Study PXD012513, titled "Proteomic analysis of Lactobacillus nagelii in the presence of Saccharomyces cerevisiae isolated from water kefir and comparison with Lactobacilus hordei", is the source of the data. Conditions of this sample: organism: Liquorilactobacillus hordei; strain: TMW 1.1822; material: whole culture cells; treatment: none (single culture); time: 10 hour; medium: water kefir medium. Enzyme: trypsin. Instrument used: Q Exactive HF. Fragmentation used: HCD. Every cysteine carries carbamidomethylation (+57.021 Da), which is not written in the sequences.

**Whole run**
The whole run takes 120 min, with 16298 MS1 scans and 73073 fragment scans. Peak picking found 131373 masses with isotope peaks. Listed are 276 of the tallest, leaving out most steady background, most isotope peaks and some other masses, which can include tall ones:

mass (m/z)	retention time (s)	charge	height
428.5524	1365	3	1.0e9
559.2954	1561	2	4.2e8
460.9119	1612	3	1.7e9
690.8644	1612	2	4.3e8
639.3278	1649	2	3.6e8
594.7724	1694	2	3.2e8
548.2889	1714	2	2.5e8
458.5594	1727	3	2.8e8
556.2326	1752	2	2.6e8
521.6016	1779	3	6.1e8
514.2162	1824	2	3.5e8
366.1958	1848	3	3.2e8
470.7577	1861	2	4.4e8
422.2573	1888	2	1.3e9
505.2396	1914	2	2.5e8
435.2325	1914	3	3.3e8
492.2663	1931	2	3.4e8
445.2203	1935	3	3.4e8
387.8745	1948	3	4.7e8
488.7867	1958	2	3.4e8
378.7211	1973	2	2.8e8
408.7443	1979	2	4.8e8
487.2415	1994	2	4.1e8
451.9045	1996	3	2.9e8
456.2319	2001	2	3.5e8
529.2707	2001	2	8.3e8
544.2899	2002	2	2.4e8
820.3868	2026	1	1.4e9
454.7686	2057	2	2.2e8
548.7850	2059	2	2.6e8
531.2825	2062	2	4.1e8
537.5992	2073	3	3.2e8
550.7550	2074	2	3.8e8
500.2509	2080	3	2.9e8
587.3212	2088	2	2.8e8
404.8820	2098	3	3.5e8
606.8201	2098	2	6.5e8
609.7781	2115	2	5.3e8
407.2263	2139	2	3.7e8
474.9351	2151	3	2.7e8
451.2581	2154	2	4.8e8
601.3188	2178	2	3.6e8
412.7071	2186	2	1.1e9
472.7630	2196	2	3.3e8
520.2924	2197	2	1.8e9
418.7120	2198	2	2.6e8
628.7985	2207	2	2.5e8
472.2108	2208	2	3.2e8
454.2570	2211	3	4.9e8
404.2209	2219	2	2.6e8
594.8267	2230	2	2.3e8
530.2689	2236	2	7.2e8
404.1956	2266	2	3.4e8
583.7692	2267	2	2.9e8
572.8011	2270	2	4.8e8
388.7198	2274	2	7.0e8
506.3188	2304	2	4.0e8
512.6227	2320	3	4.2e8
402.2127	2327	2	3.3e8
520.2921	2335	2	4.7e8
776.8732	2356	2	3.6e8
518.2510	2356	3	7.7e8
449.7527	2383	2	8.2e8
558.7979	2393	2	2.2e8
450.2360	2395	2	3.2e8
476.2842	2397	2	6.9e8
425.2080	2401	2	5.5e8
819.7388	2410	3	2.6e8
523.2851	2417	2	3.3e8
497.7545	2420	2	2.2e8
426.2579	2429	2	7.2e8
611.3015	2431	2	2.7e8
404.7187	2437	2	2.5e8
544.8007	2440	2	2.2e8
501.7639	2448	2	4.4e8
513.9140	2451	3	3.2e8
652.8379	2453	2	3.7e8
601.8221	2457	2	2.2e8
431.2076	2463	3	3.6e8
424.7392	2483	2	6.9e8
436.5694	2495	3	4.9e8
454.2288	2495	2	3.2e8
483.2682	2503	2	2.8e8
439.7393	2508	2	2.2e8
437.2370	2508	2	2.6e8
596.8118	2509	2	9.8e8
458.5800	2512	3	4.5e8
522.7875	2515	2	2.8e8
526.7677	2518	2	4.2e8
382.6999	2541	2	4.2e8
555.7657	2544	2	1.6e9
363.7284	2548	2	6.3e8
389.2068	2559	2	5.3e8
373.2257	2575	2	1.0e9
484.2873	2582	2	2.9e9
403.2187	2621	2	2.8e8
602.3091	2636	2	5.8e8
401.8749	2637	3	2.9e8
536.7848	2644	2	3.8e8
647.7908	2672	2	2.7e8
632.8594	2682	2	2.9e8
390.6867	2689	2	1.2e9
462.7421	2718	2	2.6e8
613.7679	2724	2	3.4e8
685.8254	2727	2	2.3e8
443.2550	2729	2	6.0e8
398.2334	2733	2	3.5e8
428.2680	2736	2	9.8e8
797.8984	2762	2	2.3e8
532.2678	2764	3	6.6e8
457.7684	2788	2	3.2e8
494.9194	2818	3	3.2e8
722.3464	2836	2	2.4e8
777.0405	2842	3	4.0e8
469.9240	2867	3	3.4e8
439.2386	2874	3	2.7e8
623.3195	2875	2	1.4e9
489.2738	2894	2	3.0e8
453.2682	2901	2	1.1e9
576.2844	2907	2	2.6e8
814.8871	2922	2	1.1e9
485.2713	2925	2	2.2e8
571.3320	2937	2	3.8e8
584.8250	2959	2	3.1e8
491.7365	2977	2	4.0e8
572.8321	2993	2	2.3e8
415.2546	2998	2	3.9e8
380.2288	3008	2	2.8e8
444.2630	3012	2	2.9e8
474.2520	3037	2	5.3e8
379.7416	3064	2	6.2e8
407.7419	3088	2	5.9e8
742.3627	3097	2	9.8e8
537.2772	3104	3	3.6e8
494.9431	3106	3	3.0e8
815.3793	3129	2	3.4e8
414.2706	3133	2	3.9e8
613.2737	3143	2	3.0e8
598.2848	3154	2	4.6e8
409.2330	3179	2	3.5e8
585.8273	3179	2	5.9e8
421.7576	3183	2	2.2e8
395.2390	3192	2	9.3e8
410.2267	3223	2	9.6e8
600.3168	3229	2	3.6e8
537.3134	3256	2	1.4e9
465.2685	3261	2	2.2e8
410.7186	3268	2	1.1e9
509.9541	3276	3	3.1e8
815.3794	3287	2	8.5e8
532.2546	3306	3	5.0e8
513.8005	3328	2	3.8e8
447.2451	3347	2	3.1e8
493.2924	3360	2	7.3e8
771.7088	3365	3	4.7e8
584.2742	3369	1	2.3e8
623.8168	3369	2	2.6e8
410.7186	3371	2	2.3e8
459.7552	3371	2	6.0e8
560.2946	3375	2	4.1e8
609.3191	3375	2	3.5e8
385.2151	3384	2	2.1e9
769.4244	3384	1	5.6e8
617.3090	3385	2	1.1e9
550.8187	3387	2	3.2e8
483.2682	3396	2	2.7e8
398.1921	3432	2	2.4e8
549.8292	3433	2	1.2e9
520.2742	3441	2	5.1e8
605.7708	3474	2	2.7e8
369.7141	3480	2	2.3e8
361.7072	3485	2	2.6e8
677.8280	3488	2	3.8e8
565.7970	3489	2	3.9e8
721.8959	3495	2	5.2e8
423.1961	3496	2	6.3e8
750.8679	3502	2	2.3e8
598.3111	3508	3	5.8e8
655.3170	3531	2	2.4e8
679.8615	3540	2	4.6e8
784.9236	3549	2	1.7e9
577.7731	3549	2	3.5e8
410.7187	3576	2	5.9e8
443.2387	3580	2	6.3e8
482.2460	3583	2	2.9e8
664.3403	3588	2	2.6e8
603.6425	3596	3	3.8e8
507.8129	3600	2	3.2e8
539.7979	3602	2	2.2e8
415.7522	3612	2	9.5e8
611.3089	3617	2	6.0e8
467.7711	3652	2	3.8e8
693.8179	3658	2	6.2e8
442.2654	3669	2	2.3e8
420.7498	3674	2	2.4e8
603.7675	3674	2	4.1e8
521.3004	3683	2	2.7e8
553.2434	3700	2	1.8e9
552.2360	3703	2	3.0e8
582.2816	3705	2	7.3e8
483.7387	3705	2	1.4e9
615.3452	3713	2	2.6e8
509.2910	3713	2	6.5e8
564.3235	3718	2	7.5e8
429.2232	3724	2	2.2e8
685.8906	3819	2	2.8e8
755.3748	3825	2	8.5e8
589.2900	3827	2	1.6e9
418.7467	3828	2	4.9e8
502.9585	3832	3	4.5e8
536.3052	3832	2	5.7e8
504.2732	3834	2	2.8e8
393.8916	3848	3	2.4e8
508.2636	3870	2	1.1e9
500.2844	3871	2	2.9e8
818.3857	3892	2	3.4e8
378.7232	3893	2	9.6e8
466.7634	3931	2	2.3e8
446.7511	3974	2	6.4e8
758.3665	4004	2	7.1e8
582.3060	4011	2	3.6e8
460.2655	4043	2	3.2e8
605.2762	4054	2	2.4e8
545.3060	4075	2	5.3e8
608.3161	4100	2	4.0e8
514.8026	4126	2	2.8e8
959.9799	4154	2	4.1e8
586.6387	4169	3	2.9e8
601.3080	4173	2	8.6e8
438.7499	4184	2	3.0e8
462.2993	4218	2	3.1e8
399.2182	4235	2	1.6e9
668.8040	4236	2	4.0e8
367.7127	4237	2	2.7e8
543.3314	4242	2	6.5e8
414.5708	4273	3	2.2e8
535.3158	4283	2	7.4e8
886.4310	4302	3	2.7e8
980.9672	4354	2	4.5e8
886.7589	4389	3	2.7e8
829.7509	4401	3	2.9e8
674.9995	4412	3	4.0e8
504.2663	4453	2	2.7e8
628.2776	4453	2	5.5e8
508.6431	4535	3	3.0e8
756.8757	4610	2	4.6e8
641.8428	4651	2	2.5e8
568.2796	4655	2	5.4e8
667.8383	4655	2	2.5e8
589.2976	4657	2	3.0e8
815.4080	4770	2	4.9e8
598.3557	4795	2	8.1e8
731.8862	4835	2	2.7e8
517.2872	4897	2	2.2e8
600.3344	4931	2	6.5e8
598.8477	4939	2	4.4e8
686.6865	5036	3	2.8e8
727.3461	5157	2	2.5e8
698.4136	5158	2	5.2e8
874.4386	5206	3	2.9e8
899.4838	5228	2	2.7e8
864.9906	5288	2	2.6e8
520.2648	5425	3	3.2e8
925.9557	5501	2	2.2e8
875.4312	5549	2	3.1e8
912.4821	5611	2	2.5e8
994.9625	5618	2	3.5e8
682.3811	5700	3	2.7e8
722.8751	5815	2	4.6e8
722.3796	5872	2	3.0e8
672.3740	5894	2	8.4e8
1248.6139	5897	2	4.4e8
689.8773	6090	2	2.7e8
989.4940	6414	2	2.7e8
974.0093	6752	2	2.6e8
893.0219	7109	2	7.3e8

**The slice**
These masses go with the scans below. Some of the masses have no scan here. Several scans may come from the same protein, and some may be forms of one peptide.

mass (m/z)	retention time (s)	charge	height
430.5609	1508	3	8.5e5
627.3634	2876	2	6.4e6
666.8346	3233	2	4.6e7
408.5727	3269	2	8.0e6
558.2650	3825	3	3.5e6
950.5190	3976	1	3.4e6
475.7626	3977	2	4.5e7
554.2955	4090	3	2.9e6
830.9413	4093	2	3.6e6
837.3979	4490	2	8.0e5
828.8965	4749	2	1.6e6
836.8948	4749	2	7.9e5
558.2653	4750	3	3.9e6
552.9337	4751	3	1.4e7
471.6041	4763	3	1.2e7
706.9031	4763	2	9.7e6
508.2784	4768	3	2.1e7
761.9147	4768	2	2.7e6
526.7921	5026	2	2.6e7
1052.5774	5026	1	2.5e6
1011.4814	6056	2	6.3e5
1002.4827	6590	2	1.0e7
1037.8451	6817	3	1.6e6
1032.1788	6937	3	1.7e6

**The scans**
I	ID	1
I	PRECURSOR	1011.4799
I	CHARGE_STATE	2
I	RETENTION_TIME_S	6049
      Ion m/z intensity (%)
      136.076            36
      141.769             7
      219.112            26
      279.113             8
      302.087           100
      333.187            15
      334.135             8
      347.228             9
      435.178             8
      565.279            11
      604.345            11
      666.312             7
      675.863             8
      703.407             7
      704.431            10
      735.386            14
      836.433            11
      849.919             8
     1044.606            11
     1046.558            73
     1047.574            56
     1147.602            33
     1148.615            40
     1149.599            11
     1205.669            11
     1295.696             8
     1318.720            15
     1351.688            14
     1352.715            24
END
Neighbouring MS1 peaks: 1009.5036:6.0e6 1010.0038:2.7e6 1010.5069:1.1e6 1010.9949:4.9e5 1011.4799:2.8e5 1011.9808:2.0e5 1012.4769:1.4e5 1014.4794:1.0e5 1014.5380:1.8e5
Candidates, best first:
1. AFDTSM(ox)GFTPLTGLTMGTR via the M+2 peak - very high, 99%
From: Acetate kinase (ackA, A0A3S6QMF0, Liquorilactobacillus hordei)
Marked peaks: y3 at 333.187; y5 at 565.279; y7 at 735.386; y8 at 836.433; y10 at 1046.558; y11 at 1147.602; y13 at 1351.688; b2 at 219.112; b3 at 334.135; y11 isotope at 1148.615

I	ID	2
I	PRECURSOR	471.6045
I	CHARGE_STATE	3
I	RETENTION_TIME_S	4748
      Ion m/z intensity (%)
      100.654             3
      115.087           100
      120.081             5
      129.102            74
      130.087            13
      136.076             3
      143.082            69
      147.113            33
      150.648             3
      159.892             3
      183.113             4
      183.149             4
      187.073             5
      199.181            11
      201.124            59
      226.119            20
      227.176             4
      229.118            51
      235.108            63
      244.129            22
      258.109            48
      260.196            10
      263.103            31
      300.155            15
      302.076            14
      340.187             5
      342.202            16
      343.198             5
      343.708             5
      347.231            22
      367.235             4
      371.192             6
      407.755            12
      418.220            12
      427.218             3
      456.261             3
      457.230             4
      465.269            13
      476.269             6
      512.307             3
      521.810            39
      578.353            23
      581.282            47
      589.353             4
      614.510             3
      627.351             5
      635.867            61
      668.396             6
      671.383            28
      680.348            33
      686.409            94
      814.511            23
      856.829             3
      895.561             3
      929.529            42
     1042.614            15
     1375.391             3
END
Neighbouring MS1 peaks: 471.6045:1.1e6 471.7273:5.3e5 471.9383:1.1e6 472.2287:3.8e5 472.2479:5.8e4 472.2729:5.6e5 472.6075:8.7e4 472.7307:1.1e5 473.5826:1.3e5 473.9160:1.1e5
Candidates, best first:
1. AADLLDKPLESLK - very high, 99%
From: Acetate kinase (ackA, A0A3S6QMF0, Liquorilactobacillus hordei)
Marked peaks: y1 at 147.113; y2 at 260.196; y3 at 347.231; y4 at 476.269; y5 at 589.353; y6 at 686.409; y6++ at 343.708; y7 at 814.511; y7++ at 407.755; y8 at 929.529; y8++ at 465.269; y9 at 1042.614; y9++ at 521.810; y10++ at 578.353; y11++ at 635.867; y12++ at 671.383; b2 at 143.082; b3 at 258.109; b4 at 371.192; y1-H2O at 129.102; y1-NH3 at 130.087; y6-H2O at 668.396; y8-H2O++ at 456.261; y11-NH3++ at 627.351; a2 at 115.087; a4 at 343.198; internal SL-H2O at 183.113; internal AD at 187.073; internal LL-CO at 199.181; internal SL at 201.124; internal LL at 227.176; internal DL at 229.118; internal DK at 244.129; internal ADL at 300.155; internal PLE at 340.187; internal DLL at 342.202; internal PLES at 427.218; internal DLLD at 457.230

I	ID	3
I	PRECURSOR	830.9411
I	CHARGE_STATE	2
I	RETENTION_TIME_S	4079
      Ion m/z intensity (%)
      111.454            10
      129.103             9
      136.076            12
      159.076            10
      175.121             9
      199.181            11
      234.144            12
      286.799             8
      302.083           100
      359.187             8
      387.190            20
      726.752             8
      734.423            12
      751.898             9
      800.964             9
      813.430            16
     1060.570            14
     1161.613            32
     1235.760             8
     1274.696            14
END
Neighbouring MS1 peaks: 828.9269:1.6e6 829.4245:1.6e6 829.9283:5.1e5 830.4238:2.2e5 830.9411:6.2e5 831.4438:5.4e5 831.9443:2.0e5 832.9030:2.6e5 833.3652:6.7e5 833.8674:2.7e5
Candidates, best first:
1. SAVELTEDNLNKLSK - high, 90%
From: Acetate kinase (ackA, A0A3S6QMF0, Liquorilactobacillus hordei)
Marked peaks: y2 at 234.144; y9 at 1060.570; y10 at 1161.613; y11 at 1274.696; y13++ at 751.898; b2 at 159.076; b4 at 387.190; y1-H2O at 129.103

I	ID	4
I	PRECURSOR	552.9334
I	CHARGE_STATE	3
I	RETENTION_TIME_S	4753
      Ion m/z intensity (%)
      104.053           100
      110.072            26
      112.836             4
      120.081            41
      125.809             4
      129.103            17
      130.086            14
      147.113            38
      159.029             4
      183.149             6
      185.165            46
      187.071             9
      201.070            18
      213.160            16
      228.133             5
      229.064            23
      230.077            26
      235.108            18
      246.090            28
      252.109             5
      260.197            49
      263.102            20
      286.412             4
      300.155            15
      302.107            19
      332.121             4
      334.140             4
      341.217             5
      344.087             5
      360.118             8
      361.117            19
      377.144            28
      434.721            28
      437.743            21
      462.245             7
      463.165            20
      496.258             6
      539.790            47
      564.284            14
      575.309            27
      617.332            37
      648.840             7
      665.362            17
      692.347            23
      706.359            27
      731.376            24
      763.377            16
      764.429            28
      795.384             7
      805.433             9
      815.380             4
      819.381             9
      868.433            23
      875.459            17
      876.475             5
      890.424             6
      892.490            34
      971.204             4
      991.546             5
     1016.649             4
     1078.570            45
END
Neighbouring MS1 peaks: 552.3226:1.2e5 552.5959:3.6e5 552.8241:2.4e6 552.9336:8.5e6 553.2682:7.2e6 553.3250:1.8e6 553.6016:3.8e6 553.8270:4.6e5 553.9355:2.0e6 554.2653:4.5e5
Candidates, best first:
1. MNDFAPLHNPMEIK - very high, 99%
From: Acetate kinase (ackA, A0A3S6QMF0, Liquorilactobacillus hordei)
Marked peaks: y1 at 147.113; y2 at 260.197; y5 at 617.332; y6 at 731.376; y7 at 868.433; y7++ at 434.721; y9 at 1078.570; y9++ at 539.790; y10++ at 575.309; y11++ at 648.840; y12++ at 706.359; y13++ at 763.377; b2 at 246.090; b3 at 361.117; y1-H2O at 129.103; y1-NH3 at 130.086; b2-NH3 at 229.064; b3-NH3 at 344.087; internal ND at 230.077; internal DF-CO at 235.108; internal HN at 252.109; internal DF at 263.102; internal DFA at 334.140; internal NDF at 377.144; internal PLHN at 462.245; immonium M at 104.053; immonium H at 110.072; immonium F at 120.081

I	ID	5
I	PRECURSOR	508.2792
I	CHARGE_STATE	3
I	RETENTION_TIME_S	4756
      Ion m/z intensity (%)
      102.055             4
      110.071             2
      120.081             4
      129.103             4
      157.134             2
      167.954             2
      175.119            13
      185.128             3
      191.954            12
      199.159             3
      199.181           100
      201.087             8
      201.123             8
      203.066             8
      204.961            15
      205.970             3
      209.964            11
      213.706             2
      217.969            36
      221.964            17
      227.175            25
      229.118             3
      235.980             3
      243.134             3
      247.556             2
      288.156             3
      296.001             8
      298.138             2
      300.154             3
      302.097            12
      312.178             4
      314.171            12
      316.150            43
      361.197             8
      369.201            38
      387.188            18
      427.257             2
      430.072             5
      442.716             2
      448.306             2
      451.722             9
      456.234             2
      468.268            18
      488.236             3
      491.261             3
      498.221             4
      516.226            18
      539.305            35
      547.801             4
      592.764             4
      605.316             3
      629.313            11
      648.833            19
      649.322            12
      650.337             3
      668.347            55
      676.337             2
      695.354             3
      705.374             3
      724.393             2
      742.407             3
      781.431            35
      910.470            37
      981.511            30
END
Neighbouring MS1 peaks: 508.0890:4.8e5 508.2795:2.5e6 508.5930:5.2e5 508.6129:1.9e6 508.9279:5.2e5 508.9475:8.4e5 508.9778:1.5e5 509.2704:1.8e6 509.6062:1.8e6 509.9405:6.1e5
Candidates, best first:
1. IISDLAEIEAVGHR - very high, 99%
From: Acetate kinase (ackA, A0A3S6QMF0, Liquorilactobacillus hordei)
Marked peaks: y1 at 175.119; y2 at 312.178; y3 at 369.201; y4 at 468.268; y5 at 539.305; y6 at 668.347; y7 at 781.431; y8 at 910.470; y9 at 981.511; y9++ at 491.261; y10++ at 547.801; y11++ at 605.316; y12++ at 648.833; y13++ at 705.374; b2 at 227.175; y6-H2O at 650.337; b7-H2O at 724.393; a2 at 199.181; internal LA-CO at 157.134; internal LA at 185.128; internal AE at 201.087; internal IS at 201.123; internal SD at 203.066; internal DL at 229.118; internal EI at 243.134; internal ISD-H2O at 298.138; internal DLA at 300.154; internal LAE at 314.171; internal ISD at 316.150; internal SDLA at 387.188; internal LAEI at 427.257; immonium E at 102.055; immonium H at 110.071

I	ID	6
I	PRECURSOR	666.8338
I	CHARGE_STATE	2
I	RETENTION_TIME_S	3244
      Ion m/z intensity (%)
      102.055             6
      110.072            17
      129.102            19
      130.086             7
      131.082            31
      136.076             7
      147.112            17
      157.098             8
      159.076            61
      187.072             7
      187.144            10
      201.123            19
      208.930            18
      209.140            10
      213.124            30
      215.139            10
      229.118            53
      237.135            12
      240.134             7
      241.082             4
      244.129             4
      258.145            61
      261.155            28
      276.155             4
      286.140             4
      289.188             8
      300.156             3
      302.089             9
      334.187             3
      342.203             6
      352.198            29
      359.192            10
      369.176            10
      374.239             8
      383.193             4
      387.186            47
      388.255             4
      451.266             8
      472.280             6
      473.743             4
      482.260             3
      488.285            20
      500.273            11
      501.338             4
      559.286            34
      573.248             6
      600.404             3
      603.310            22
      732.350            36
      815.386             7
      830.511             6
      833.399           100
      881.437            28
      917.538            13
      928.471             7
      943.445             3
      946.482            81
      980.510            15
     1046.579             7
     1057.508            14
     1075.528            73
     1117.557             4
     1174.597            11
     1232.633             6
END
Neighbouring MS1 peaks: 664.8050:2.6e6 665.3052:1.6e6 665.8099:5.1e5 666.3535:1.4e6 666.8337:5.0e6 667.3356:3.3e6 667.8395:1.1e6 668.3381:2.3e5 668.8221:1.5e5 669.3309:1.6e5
Compared with scan 3, this peptide measures about 328.21 Da lighter. The peaks in common include that scan's b2 and b4. Moved by the same mass: that scan's y9 to 732.350 (y6 here), y10 to 833.399 (y7 here), y11 to 946.482 (y8 here).
Candidates, best first:
1. SAVELTEDNLNK - very high, 99%
From: Acetate kinase (ackA, A0A3S6QMF0, Liquorilactobacillus hordei)
Marked peaks: y1 at 147.112; y2 at 261.155; y3 at 374.239; y4 at 488.285; y5 at 603.310; y6 at 732.350; y7 at 833.399; y8 at 946.482; y8++ at 473.743; y9 at 1075.528; y10 at 1174.597; b2 at 159.076; b3 at 258.145; b4 at 387.186; b5 at 500.273; y1-H2O at 129.102; y1-NH3 at 130.086; y2-NH3 at 244.129; y7-H2O at 815.386; y8-H2O at 928.471; y9-H2O at 1057.508; b3-H2O at 240.134; b4-H2O at 369.176; b5-H2O at 482.260; a2 at 131.082; a4 at 359.192; a5 at 472.280; internal LT-CO at 187.144; internal VE-CO at 201.123; internal LT at 215.139; internal VE at 229.118; internal AVE at 300.156; internal VEL at 342.203; immonium E at 102.055
Probable second peptide in the scan: VGEESTEVIVAAK, charge 2, m/z 666.36; its peaks: b2 at 157.098; b3 at 286.140; y3 at 289.188; y4 at 388.255; y5 at 501.338; y6 at 600.404; y10 at 1046.579; y12 at 1232.633

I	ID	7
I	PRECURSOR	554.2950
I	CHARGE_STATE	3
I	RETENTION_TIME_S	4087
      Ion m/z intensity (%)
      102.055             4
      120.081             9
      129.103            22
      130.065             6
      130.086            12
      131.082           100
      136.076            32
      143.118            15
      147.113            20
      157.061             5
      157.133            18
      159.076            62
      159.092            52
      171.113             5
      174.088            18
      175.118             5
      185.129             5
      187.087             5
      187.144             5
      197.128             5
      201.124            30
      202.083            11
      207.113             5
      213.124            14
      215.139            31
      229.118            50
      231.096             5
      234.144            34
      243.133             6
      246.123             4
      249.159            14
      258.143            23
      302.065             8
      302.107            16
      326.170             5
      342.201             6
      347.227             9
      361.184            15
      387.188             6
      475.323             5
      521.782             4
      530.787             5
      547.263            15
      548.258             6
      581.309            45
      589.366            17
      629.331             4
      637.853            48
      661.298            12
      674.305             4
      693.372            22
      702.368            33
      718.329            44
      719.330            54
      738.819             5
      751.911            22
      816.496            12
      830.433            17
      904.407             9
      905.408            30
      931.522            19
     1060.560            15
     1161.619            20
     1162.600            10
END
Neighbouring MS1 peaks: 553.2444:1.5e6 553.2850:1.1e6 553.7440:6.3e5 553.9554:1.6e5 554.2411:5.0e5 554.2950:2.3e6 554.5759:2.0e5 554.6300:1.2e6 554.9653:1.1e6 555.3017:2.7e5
Same neutral mass as scan 3, in a different charge state and at about the same time. The peaks in common include scan 3's b2, b4, y2, y9, y10 and y13++.
Candidates, best first:
1. SAVELTEDNLNKLSK - very high, 99%
From: Acetate kinase (ackA, A0A3S6QMF0, Liquorilactobacillus hordei)
Marked peaks: y1 at 147.113; y2 at 234.144; y3 at 347.227; y4 at 475.323; y5 at 589.366; y7 at 816.496; y8 at 931.522; y9 at 1060.560; y9++ at 530.787; y10 at 1161.619; y10++ at 581.309; y11++ at 637.853; y12++ at 702.368; y13++ at 751.911; b2 at 159.076; b3 at 258.143; b4 at 387.188; y1-H2O at 129.103; y1-NH3 at 130.086; y9-H2O++ at 521.782; y11-NH3++ at 629.331; y12-H2O++ at 693.372; a2 at 131.082; internal AV-CO at 143.118; internal AV at 171.113; internal LT-CO at 187.144; internal LT-H2O at 197.128; internal LS at 201.124; internal LT at 215.139; internal VE at 229.118; internal TE at 231.096; internal EL at 243.133; internal VEL at 342.201; immonium E at 102.055

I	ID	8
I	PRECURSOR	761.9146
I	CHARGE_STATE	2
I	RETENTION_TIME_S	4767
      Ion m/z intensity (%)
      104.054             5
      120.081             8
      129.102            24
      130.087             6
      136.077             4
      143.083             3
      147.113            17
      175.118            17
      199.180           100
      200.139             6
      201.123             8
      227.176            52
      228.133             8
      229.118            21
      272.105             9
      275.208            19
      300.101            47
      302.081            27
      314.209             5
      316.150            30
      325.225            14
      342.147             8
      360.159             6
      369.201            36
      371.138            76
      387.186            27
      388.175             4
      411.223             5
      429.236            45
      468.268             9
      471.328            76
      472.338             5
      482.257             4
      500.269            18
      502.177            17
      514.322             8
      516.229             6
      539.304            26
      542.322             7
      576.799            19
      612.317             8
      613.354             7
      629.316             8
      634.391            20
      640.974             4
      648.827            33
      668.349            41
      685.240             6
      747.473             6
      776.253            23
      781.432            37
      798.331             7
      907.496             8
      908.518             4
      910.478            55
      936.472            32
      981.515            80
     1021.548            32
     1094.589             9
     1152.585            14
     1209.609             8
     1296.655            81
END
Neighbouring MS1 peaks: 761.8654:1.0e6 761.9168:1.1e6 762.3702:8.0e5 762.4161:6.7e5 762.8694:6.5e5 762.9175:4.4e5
The same neutral mass as scan 5, at another charge and at about the same time. Shared peaks include scan 5's y3, y4, y5, y6, y7, y8, y9 and y12++.
Candidates, best first:
1. IISDLAEIEAVGHR - very high, 99%
From: Acetate kinase (ackA, A0A3S6QMF0, Liquorilactobacillus hordei)
Marked peaks: y1 at 175.118; y3 at 369.201; y4 at 468.268; y5 at 539.304; y6 at 668.349; y7 at 781.432; y8 at 910.478; y9 at 981.515; y10 at 1094.589; y11 at 1209.609; y12 at 1296.655; y12++ at 648.827; b2 at 227.176; b3 at 314.209; b4 at 429.236; b5 at 542.322; b6 at 613.354; y9-H2O++ at 482.257; b4-H2O at 411.223; a2 at 199.180; a5 at 514.322; internal IS at 201.123; internal AVG at 228.133; internal DL at 229.118; internal ISD at 316.150; internal SDLA at 387.186

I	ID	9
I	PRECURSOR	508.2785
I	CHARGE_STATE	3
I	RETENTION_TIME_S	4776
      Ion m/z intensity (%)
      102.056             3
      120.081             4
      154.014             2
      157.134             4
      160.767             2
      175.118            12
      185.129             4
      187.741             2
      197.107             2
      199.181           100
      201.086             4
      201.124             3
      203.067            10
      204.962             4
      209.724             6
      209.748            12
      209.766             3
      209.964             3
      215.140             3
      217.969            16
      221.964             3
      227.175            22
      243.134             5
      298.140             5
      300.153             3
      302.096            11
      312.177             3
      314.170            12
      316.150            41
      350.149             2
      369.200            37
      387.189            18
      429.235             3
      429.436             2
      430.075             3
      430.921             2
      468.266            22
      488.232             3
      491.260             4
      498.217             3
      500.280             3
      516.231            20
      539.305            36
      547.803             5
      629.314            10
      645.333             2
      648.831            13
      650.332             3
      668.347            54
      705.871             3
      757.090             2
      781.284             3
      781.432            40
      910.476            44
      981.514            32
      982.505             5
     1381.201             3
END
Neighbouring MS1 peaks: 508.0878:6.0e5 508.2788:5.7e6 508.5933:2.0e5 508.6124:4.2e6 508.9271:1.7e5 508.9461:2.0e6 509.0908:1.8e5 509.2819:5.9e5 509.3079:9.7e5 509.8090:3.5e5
The same neutral mass as scan 8, at another charge and at about the same time. The peaks in common include scan 8's y3, y4, y5, y6, y7, y8, y9 and y12++.
Candidates, best first:
1. IISDLAEIEAVGHR - very high, 99%
From: Acetate kinase (ackA, A0A3S6QMF0, Liquorilactobacillus hordei)
Marked peaks: y1 at 175.118; y2 at 312.177; y3 at 369.200; y4 at 468.266; y5 at 539.305; y6 at 668.347; y7 at 781.432; y8 at 910.476; y9 at 981.514; y9++ at 491.260; y10++ at 547.803; y12++ at 648.831; b2 at 227.175; b4 at 429.235; y6-H2O at 650.332; a2 at 199.181; internal LA-CO at 157.134; internal LA at 185.129; internal AE at 201.086; internal IS at 201.124; internal SD at 203.067; internal EI-CO at 215.140; internal EI at 243.134; internal ISD-H2O at 298.140; internal DLA at 300.153; internal LAE at 314.170; internal ISD at 316.150; internal SDLA at 387.189; immonium E at 102.056

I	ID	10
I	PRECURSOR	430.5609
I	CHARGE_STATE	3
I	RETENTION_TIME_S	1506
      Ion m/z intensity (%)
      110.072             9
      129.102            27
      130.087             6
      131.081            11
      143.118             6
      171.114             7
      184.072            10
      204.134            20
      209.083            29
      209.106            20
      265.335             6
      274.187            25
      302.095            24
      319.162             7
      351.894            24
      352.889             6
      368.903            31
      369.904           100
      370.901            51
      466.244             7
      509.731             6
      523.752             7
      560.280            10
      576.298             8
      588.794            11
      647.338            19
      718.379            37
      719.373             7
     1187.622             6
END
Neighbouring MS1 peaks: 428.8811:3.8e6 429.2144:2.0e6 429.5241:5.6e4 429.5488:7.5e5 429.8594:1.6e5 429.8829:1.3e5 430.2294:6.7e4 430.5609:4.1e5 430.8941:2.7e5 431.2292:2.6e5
Candidates, best first:
1. LGSGASVAAEKDGK - very high, 99%
From: Acetate kinase (ackA, A0A3S6QMF0, Liquorilactobacillus hordei)
Marked peaks: y2 at 204.134; y3 at 319.162; y5 at 576.298; y6 at 647.338; y7 at 718.379; y12++ at 560.280; y13++ at 588.794; b2 at 171.114; y1-H2O at 129.102; y1-NH3 at 130.087; a2 at 143.118

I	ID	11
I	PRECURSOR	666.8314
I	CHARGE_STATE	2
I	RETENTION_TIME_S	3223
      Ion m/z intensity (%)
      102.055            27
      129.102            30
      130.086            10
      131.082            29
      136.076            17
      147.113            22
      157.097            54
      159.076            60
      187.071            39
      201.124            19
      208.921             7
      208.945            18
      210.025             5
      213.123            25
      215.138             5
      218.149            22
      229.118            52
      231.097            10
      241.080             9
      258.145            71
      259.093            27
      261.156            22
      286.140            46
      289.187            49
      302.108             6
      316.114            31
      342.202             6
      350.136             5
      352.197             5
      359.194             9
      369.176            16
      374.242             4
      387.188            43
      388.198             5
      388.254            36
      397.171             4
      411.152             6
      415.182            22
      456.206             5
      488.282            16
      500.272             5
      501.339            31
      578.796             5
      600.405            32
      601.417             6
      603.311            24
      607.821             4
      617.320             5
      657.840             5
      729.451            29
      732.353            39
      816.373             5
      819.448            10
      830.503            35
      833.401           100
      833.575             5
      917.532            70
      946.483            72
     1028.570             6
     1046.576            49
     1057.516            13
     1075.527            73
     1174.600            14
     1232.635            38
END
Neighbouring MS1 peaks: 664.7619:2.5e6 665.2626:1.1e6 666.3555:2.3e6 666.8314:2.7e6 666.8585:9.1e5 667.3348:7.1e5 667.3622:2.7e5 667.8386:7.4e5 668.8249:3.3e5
The same precursor as scan 6 and at about the same time. Recurring here: scan 6's y3, y4, y5, y6, y7, y8, y9 and y10.
Candidates, best first:
1. SAVELTEDNLNK - high, 90%
From: Acetate kinase (ackA, A0A3S6QMF0, Liquorilactobacillus hordei)
Marked peaks: y1 at 147.113; y2 at 261.156; y3 at 374.242; y4 at 488.282; y5 at 603.311; y6 at 732.353; y7 at 833.401; y8 at 946.483; y9 at 1075.527; y10 at 1174.600; b2 at 159.076; b3 at 258.145; b4 at 387.188; b5 at 500.272; y1-H2O at 129.102; y1-NH3 at 130.086; y7-NH3 at 816.373; y9-H2O at 1057.516; y10-H2O++ at 578.796; b4-H2O at 369.176; a2 at 131.082; a4 at 359.194; internal VE-CO at 201.124; internal LT at 215.138; internal VE at 229.118; internal TE at 231.097; internal VEL at 342.202; immonium E at 102.055
Probable second peptide in the scan: VGEESTEVIVAAK, charge 2, m/z 666.36; its peaks: b2 at 157.097; y2 at 218.149; b3 at 286.140; y3 at 289.187; y4 at 388.254; b4 at 415.182; y5 at 501.339; y6 at 600.405; y7 at 729.451; y8 at 830.503; y9 at 917.532; y10 at 1046.576; y12 at 1232.635

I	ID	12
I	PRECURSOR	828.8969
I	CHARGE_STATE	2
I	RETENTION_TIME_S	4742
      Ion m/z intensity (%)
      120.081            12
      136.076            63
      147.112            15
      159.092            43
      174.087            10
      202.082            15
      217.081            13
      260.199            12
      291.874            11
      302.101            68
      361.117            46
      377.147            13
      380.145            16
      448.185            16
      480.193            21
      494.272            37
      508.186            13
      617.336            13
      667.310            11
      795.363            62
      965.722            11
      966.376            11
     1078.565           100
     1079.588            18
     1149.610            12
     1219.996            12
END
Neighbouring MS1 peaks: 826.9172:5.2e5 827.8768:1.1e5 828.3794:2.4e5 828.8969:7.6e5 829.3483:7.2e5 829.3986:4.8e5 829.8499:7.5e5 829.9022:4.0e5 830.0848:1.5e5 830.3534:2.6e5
The same neutral mass as scan 4, at another charge and at about the same time. Shared peaks include scan 4's b3, y1, y2, y5 and y9.
Candidates, best first:
1. MNDFAPLHNPMEIK - high, 90%
From: Acetate kinase (ackA, A0A3S6QMF0, Liquorilactobacillus hordei)
Marked peaks: y1 at 147.112; y2 at 260.199; y5 at 617.336; y9 at 1078.565; y10 at 1149.610; b3 at 361.117; b4 at 508.186; a4 at 480.193; internal NDF at 377.147; internal NDFA at 448.185; immonium F at 120.081

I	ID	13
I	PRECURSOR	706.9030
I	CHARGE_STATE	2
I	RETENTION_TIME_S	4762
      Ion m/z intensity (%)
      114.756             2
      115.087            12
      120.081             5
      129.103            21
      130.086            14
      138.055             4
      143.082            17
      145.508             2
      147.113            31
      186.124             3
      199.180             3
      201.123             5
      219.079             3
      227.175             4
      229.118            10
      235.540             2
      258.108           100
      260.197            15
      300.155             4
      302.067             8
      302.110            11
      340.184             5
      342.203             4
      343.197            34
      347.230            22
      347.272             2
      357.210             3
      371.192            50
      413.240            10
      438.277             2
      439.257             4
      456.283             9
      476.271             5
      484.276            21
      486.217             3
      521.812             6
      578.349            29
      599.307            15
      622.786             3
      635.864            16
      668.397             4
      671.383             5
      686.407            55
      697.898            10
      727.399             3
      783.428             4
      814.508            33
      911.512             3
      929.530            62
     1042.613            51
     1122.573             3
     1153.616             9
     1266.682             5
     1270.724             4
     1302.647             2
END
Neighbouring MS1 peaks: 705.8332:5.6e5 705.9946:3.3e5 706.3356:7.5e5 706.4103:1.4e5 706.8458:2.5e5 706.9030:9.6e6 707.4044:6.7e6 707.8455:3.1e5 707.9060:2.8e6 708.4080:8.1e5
Same neutral mass as scan 2, at another charge and at about the same time. Recurring here: scan 2's y6, y7, y8, y9, y9++, y10++, y11++ and y12++.
Candidates, best first:
1. AADLLDKPLESLK - very high, 99%
From: Acetate kinase (ackA, A0A3S6QMF0, Liquorilactobacillus hordei)
Marked peaks: y1 at 147.113; y2 at 260.197; y3 at 347.230; y4 at 476.271; y6 at 686.407; y7 at 814.508; y8 at 929.530; y9 at 1042.613; y9++ at 521.812; y10++ at 578.349; y11 at 1270.724; y11++ at 635.864; y12++ at 671.383; b2 at 143.082; b3 at 258.108; b4 at 371.192; b5 at 484.276; b6 at 599.307; b7 at 727.399; b11 at 1153.616; b12 at 1266.682; y1-H2O at 129.103; y1-NH3 at 130.086; y6-H2O at 668.397; y8-H2O at 911.512; a2 at 115.087; a4 at 343.197; a5 at 456.283; parent-H2O++ at 697.898; internal LL-CO at 199.180; internal SL at 201.123; internal LL at 227.175; internal DL at 229.118; internal ADL at 300.155; internal PLE at 340.184; internal DLL at 342.203; internal ADLL at 413.240

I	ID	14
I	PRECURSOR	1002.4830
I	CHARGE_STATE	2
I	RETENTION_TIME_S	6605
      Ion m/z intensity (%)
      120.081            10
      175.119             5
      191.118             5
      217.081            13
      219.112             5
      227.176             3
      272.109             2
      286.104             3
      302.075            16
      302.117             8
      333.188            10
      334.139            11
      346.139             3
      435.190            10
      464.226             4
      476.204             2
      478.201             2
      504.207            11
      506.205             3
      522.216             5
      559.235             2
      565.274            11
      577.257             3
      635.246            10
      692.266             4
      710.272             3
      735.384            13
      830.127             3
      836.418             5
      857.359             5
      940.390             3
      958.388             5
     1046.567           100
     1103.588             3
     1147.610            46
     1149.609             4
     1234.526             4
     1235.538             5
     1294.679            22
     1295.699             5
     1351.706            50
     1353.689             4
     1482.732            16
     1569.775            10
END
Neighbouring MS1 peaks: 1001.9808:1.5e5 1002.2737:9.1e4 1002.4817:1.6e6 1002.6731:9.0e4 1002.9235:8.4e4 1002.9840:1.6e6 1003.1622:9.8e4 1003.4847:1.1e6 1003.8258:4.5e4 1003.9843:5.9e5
Candidates, best first:
1. AFDTSMGFTPLTGLTMGTR - very high, 99%
From: Acetate kinase (ackA, A0A3S6QMF0, Liquorilactobacillus hordei)
Marked peaks: y1 at 175.119; y3 at 333.188; y4 at 464.226; y5 at 565.274; y7 at 735.384; y8 at 836.418; y10 at 1046.567; y11 at 1147.610; y12 at 1294.679; y13 at 1351.706; y14 at 1482.732; y15 at 1569.775; b2 at 219.112; b3 at 334.139; b4 at 435.190; b5 at 522.216; b7 at 710.272; b8 at 857.359; b9 at 958.388; b5-H2O at 504.207; b6-H2O at 635.246; b7-H2O at 692.266; b9-H2O at 940.390; a2 at 191.118; internal DT at 217.081; immonium F at 120.081

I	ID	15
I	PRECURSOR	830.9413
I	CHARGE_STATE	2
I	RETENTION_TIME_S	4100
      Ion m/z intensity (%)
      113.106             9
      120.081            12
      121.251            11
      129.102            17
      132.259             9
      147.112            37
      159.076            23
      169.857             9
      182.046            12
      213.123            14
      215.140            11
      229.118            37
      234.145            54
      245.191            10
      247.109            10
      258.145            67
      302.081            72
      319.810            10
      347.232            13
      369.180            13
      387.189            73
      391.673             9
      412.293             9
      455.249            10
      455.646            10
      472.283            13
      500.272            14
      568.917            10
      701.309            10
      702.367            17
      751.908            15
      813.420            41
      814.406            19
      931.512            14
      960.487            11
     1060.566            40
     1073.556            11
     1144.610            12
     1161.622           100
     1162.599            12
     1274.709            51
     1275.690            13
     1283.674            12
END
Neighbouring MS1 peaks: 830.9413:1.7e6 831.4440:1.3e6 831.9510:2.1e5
The same precursor as scan 3 and at about the same time. The peaks in common include that scan's b2, b4, y2, y9, y10, y11 and y13++.
Candidates, best first:
1. SAVELTEDNLNKLSK - very high, 99%
From: Acetate kinase (ackA, A0A3S6QMF0, Liquorilactobacillus hordei)
Marked peaks: y1 at 147.112; y2 at 234.145; y3 at 347.232; y8 at 931.512; y9 at 1060.566; y10 at 1161.622; y11 at 1274.709; y12++ at 702.367; y13++ at 751.908; b2 at 159.076; b3 at 258.145; b4 at 387.189; b5 at 500.272; y1-H2O at 129.102; b4-H2O at 369.180; internal LT at 215.140; internal VE at 229.118

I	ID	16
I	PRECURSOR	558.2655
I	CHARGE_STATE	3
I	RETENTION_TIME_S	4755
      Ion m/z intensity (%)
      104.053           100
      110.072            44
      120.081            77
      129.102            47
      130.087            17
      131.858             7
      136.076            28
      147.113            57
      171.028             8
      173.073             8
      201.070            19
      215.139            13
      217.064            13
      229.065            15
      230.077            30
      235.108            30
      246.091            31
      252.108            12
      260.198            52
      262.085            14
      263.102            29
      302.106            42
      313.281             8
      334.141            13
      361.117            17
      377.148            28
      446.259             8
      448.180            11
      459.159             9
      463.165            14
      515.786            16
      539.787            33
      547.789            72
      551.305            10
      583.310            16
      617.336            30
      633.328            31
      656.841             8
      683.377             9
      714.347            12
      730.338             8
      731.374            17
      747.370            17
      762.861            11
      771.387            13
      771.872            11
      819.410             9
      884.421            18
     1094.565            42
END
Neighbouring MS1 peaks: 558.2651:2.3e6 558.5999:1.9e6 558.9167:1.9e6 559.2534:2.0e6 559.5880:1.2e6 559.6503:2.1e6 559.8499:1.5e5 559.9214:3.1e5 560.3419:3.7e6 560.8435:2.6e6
Compared with scan 12, this peptide measures about 16.00 Da heavier. Recurring here: scan 12's b3, y1 and y2. Moved by the same mass: that scan's y5 to 633.328, y9 to 1094.565.
Candidates, best first:
1. MNDFAPLHNPM(ox)EIK - very high, 99%
From: Acetate kinase (ackA, A0A3S6QMF0, Liquorilactobacillus hordei)
Marked peaks: y1 at 147.113; y2 at 260.198; y5 at 633.328; y6 at 747.370; y7 at 884.421; y9 at 1094.565; y9++ at 547.789; y10++ at 583.310; y11++ at 656.841; y12++ at 714.347; y13++ at 771.387; b2 at 246.091; b3 at 361.117; y1-H2O at 129.102; y1-NH3 at 130.087; y6-CH4SO at 683.377; y6-NH3 at 730.338; y9-CH4SO++ at 515.786; y10-CH4SO++ at 551.305; y13-NH3++ at 762.861; b2-NH3 at 229.065; internal ND at 230.077; internal DF-CO at 235.108; internal HN at 252.108; internal DF at 263.102; internal DFA at 334.141; internal NDF at 377.148; internal NDFA at 448.180; immonium M at 104.053; immonium H at 110.072; immonium F at 120.081

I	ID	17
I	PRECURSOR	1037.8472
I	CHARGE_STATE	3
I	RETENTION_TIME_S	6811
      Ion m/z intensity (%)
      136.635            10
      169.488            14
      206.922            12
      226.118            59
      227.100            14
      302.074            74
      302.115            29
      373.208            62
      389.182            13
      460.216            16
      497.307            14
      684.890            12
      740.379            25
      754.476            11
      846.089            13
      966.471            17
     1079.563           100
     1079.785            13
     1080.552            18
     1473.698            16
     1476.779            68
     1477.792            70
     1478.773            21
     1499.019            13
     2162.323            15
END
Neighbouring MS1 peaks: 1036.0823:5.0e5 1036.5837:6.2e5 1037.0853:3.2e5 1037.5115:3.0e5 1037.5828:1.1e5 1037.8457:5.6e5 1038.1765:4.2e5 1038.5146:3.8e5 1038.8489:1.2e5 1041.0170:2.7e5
Candidates, best first:
1. IM(ox)QHTLPEIPQYAVFDSQFFTDLPEK via the M+1 peak - low, 60%
From: Acetate kinase (ackA, A0A3S6QMF0, Liquorilactobacillus hordei), if the peptide is right
Marked peaks: y3 at 373.208; y12 at 1473.698; b3 at 389.182; b6 at 740.379; b8 at 966.471; b9 at 1079.563

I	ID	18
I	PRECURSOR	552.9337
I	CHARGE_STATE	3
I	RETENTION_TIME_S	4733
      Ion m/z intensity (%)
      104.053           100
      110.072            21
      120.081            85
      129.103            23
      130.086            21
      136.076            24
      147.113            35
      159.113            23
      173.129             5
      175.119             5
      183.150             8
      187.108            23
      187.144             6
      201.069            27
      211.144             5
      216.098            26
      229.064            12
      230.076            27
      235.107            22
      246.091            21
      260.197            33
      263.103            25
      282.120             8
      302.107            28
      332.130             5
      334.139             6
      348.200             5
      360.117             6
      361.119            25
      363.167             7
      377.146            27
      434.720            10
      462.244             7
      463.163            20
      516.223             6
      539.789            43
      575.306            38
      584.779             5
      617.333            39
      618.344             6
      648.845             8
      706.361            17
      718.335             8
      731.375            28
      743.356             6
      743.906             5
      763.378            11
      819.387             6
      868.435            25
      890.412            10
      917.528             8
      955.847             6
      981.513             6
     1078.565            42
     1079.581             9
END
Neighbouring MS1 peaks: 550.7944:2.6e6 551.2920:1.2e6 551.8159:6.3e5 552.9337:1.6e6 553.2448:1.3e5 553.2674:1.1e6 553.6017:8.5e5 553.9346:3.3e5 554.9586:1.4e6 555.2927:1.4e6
The same neutral mass as scan 12, at another charge and at about the same time. Recurring here: that scan's b3, y1, y2, y5 and y9.
Candidates, best first:
1. MNDFAPLHNPMEIK - very high, 99%
From: Acetate kinase (ackA, A0A3S6QMF0, Liquorilactobacillus hordei)
Marked peaks: y1 at 147.113; y2 at 260.197; y5 at 617.333; y6 at 731.375; y7 at 868.435; y7++ at 434.720; y8 at 981.513; y9 at 1078.565; y9++ at 539.789; y10++ at 575.306; y11++ at 648.845; y12++ at 706.361; y13++ at 763.378; b2 at 246.091; b3 at 361.119; y1-H2O at 129.103; y1-NH3 at 130.086; b2-NH3 at 229.064; internal PL-CO at 183.150; internal PL at 211.144; internal ND at 230.076; internal DF-CO at 235.107; internal DF at 263.103; internal DFA at 334.139; internal PLH at 348.200; internal NDF at 377.146; internal PLHN at 462.244; immonium M at 104.053; immonium H at 110.072; immonium F at 120.081

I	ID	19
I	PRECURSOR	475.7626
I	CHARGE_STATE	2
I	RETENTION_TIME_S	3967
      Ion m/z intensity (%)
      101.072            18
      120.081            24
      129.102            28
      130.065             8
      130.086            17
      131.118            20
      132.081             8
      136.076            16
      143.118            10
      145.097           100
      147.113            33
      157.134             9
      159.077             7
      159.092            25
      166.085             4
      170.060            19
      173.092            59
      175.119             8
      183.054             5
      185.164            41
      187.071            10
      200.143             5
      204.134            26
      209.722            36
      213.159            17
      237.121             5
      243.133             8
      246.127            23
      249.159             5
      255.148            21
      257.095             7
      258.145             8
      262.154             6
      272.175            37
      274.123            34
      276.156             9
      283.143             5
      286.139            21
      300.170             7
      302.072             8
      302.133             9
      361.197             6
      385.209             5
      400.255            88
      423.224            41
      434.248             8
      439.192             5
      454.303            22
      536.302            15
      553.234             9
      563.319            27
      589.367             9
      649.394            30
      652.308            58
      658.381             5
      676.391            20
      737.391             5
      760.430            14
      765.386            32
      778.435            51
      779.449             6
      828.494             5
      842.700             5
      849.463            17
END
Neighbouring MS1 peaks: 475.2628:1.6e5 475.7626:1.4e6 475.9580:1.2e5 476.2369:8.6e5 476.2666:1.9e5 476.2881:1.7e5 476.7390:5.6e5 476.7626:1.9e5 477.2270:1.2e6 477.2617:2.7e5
Candidates, best first:
1. TAELIFEK - very high, 99%
From: Acetate kinase (ackA, A0A3S6QMF0, Liquorilactobacillus hordei)
Marked peaks: y1 at 147.113; y2 at 276.156; y3 at 423.224; y4 at 536.302; y5 at 649.394; y6 at 778.435; y7 at 849.463; b2 at 173.092; b3 at 302.133; y1-H2O at 129.102; y1-NH3 at 130.086; y2-H2O at 258.145; y6-H2O at 760.430; a2 at 145.097; immonium F at 120.081

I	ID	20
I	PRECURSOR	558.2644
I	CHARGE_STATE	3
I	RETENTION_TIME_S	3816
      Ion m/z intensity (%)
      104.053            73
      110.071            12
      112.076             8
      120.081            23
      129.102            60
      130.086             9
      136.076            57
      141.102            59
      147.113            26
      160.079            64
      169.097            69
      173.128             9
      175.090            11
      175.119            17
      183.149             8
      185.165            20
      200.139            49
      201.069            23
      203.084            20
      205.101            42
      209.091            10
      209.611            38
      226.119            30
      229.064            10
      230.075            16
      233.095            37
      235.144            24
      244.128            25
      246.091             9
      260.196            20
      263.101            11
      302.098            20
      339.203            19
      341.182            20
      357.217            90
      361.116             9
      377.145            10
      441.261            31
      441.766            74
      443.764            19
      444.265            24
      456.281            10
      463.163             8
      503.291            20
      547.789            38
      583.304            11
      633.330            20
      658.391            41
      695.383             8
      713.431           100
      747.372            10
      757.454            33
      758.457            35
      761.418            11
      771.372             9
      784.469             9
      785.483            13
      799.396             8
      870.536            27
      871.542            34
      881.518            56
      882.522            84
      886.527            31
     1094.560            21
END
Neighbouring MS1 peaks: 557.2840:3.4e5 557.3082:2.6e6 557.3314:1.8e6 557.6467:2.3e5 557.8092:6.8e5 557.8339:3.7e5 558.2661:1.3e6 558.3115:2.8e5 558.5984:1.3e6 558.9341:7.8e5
The same precursor as scan 16, but 16 min earlier. Shared peaks include that scan's y1, y2, y5, y6, y9, y9++, y10++ and y13++.
Candidates, best first:
1. MNDFAPLHNPM(ox)EIK - very high, 99%
From: Acetate kinase (ackA, A0A3S6QMF0, Liquorilactobacillus hordei)
Marked peaks: y1 at 147.113; y2 at 260.196; y5 at 633.330; y6 at 747.372; y9 at 1094.560; y9++ at 547.789; y10++ at 583.304; y13++ at 771.372; b2 at 246.091; b3 at 361.116; y1-H2O at 129.102; y1-NH3 at 130.086; b2-NH3 at 229.064; immonium M at 104.053; immonium H at 110.071; immonium F at 120.081

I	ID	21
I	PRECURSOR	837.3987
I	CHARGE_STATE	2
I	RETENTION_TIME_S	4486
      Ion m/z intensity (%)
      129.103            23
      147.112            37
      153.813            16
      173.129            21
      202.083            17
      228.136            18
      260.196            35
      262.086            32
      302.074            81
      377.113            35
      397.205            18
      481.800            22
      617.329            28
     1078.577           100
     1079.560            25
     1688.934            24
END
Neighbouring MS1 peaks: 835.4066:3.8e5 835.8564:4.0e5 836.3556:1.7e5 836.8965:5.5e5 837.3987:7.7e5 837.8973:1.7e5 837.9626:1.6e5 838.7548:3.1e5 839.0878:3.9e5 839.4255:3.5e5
Candidates, best first:
1. M(ox)NDFAPLHNPMEIK via the M+1 peak - high, 90%
From: Acetate kinase (ackA, A0A3S6QMF0, Liquorilactobacillus hordei)
Marked peaks: y1 at 147.112; y2 at 260.196; y5 at 617.329; y9 at 1078.577; b2 at 262.086; b3 at 377.113; y1-H2O at 129.103

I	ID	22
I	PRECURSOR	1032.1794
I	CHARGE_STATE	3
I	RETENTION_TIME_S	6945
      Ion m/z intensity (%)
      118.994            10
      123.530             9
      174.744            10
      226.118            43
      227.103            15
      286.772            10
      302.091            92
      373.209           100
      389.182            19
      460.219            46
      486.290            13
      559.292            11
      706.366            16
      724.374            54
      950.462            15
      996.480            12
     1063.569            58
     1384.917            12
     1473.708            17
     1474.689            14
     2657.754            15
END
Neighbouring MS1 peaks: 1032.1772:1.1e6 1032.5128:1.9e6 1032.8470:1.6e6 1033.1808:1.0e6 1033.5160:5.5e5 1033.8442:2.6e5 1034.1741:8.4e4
Candidates, best first:
1. IMQHTLPEIPQYAVFDSQFFTDLPEK - high, 90%
From: Acetate kinase (ackA, A0A3S6QMF0, Liquorilactobacillus hordei)
Marked peaks: y3 at 373.209; y4 at 486.290; y12 at 1473.708; b6 at 724.374; b8 at 950.462; b9 at 1063.569; b25++ at 1474.689; b6-H2O at 706.366; internal PQ at 226.118; internal PE at 227.103; internal PQY at 389.182; internal PQYA at 460.219

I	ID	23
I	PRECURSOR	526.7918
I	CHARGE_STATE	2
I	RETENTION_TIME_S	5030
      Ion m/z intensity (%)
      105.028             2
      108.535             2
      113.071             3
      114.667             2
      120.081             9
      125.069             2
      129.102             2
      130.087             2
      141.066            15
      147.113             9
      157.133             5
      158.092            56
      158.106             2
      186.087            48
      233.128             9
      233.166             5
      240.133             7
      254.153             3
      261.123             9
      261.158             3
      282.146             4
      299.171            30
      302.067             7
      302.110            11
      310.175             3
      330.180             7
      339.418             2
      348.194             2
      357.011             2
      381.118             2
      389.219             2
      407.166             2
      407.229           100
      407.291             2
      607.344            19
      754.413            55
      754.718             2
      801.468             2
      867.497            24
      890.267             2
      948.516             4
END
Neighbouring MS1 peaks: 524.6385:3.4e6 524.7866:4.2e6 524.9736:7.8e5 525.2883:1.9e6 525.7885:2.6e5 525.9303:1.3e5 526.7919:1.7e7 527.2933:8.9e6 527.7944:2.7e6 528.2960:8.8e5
Candidates, best first:
1. NAIFSIPYK - very high, 99%
From: Acetate kinase (ackA, A0A3S6QMF0, Liquorilactobacillus hordei)
Marked peaks: y1 at 147.113; y2 at 310.175; y3 at 407.229; y5 at 607.344; y6 at 754.413; y7 at 867.497; b2 at 186.087; b3 at 299.171; y1-H2O at 129.102; y1-NH3 at 130.087; y3-H2O at 389.219; b3-NH3 at 282.146; a2 at 158.092; internal PY-CO at 233.128; internal IF-CO at 233.166; internal PY at 261.123; internal IF at 261.158; internal IFS-H2O at 330.180; internal IFS at 348.194; immonium F at 120.081

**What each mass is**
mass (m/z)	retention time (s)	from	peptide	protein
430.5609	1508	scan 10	LGSGASVAAEKDGK	ackA
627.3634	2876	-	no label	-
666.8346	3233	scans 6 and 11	SAVELTEDNLNK	ackA
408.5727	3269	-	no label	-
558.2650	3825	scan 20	MNDFAPLHNPM(ox)EIK	ackA
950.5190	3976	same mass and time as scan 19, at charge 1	TAELIFEK	ackA
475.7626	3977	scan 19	TAELIFEK	ackA
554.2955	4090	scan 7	SAVELTEDNLNKLSK	ackA
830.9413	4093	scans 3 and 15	SAVELTEDNLNKLSK	ackA
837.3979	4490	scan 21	M(ox)NDFAPLHNPMEIK via the M+1 peak	ackA
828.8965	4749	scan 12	MNDFAPLHNPMEIK	ackA
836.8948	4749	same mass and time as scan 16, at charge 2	MNDFAPLHNPM(ox)EIK	ackA
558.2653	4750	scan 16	MNDFAPLHNPM(ox)EIK	ackA
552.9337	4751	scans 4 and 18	MNDFAPLHNPMEIK	ackA
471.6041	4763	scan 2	AADLLDKPLESLK	ackA
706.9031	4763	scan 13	AADLLDKPLESLK	ackA
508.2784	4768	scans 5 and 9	IISDLAEIEAVGHR	ackA
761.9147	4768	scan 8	IISDLAEIEAVGHR	ackA
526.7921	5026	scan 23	NAIFSIPYK	ackA
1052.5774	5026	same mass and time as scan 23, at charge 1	NAIFSIPYK	ackA
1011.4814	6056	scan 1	AFDTSM(ox)GFTPLTGLTMGTR via the M+2 peak	ackA
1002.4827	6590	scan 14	AFDTSMGFTPLTGLTMGTR	ackA
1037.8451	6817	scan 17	IM(ox)QHTLPEIPQYAVFDSQFFTDLPEK via the M+1 peak (uncertain)	ackA, if the peptide is right
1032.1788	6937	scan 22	IMQHTLPEIPQYAVFDSQFFTDLPEK	ackA

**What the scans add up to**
- Scans 1, 2, 3, 4, 5, 6, 7, 8, 9, 10, 11, 12, 13, 14, 15, 16, 18, 19, 20, 21, 22 and 23: 10 peptides of Acetate kinase (ackA, A0A3S6QMF0, Liquorilactobacillus hordei). These scans cover residues 63-70, 76-89, 99-127, 131-165, 189-201 and 207-239 of its 393 residues. Scan 17 may belong here too.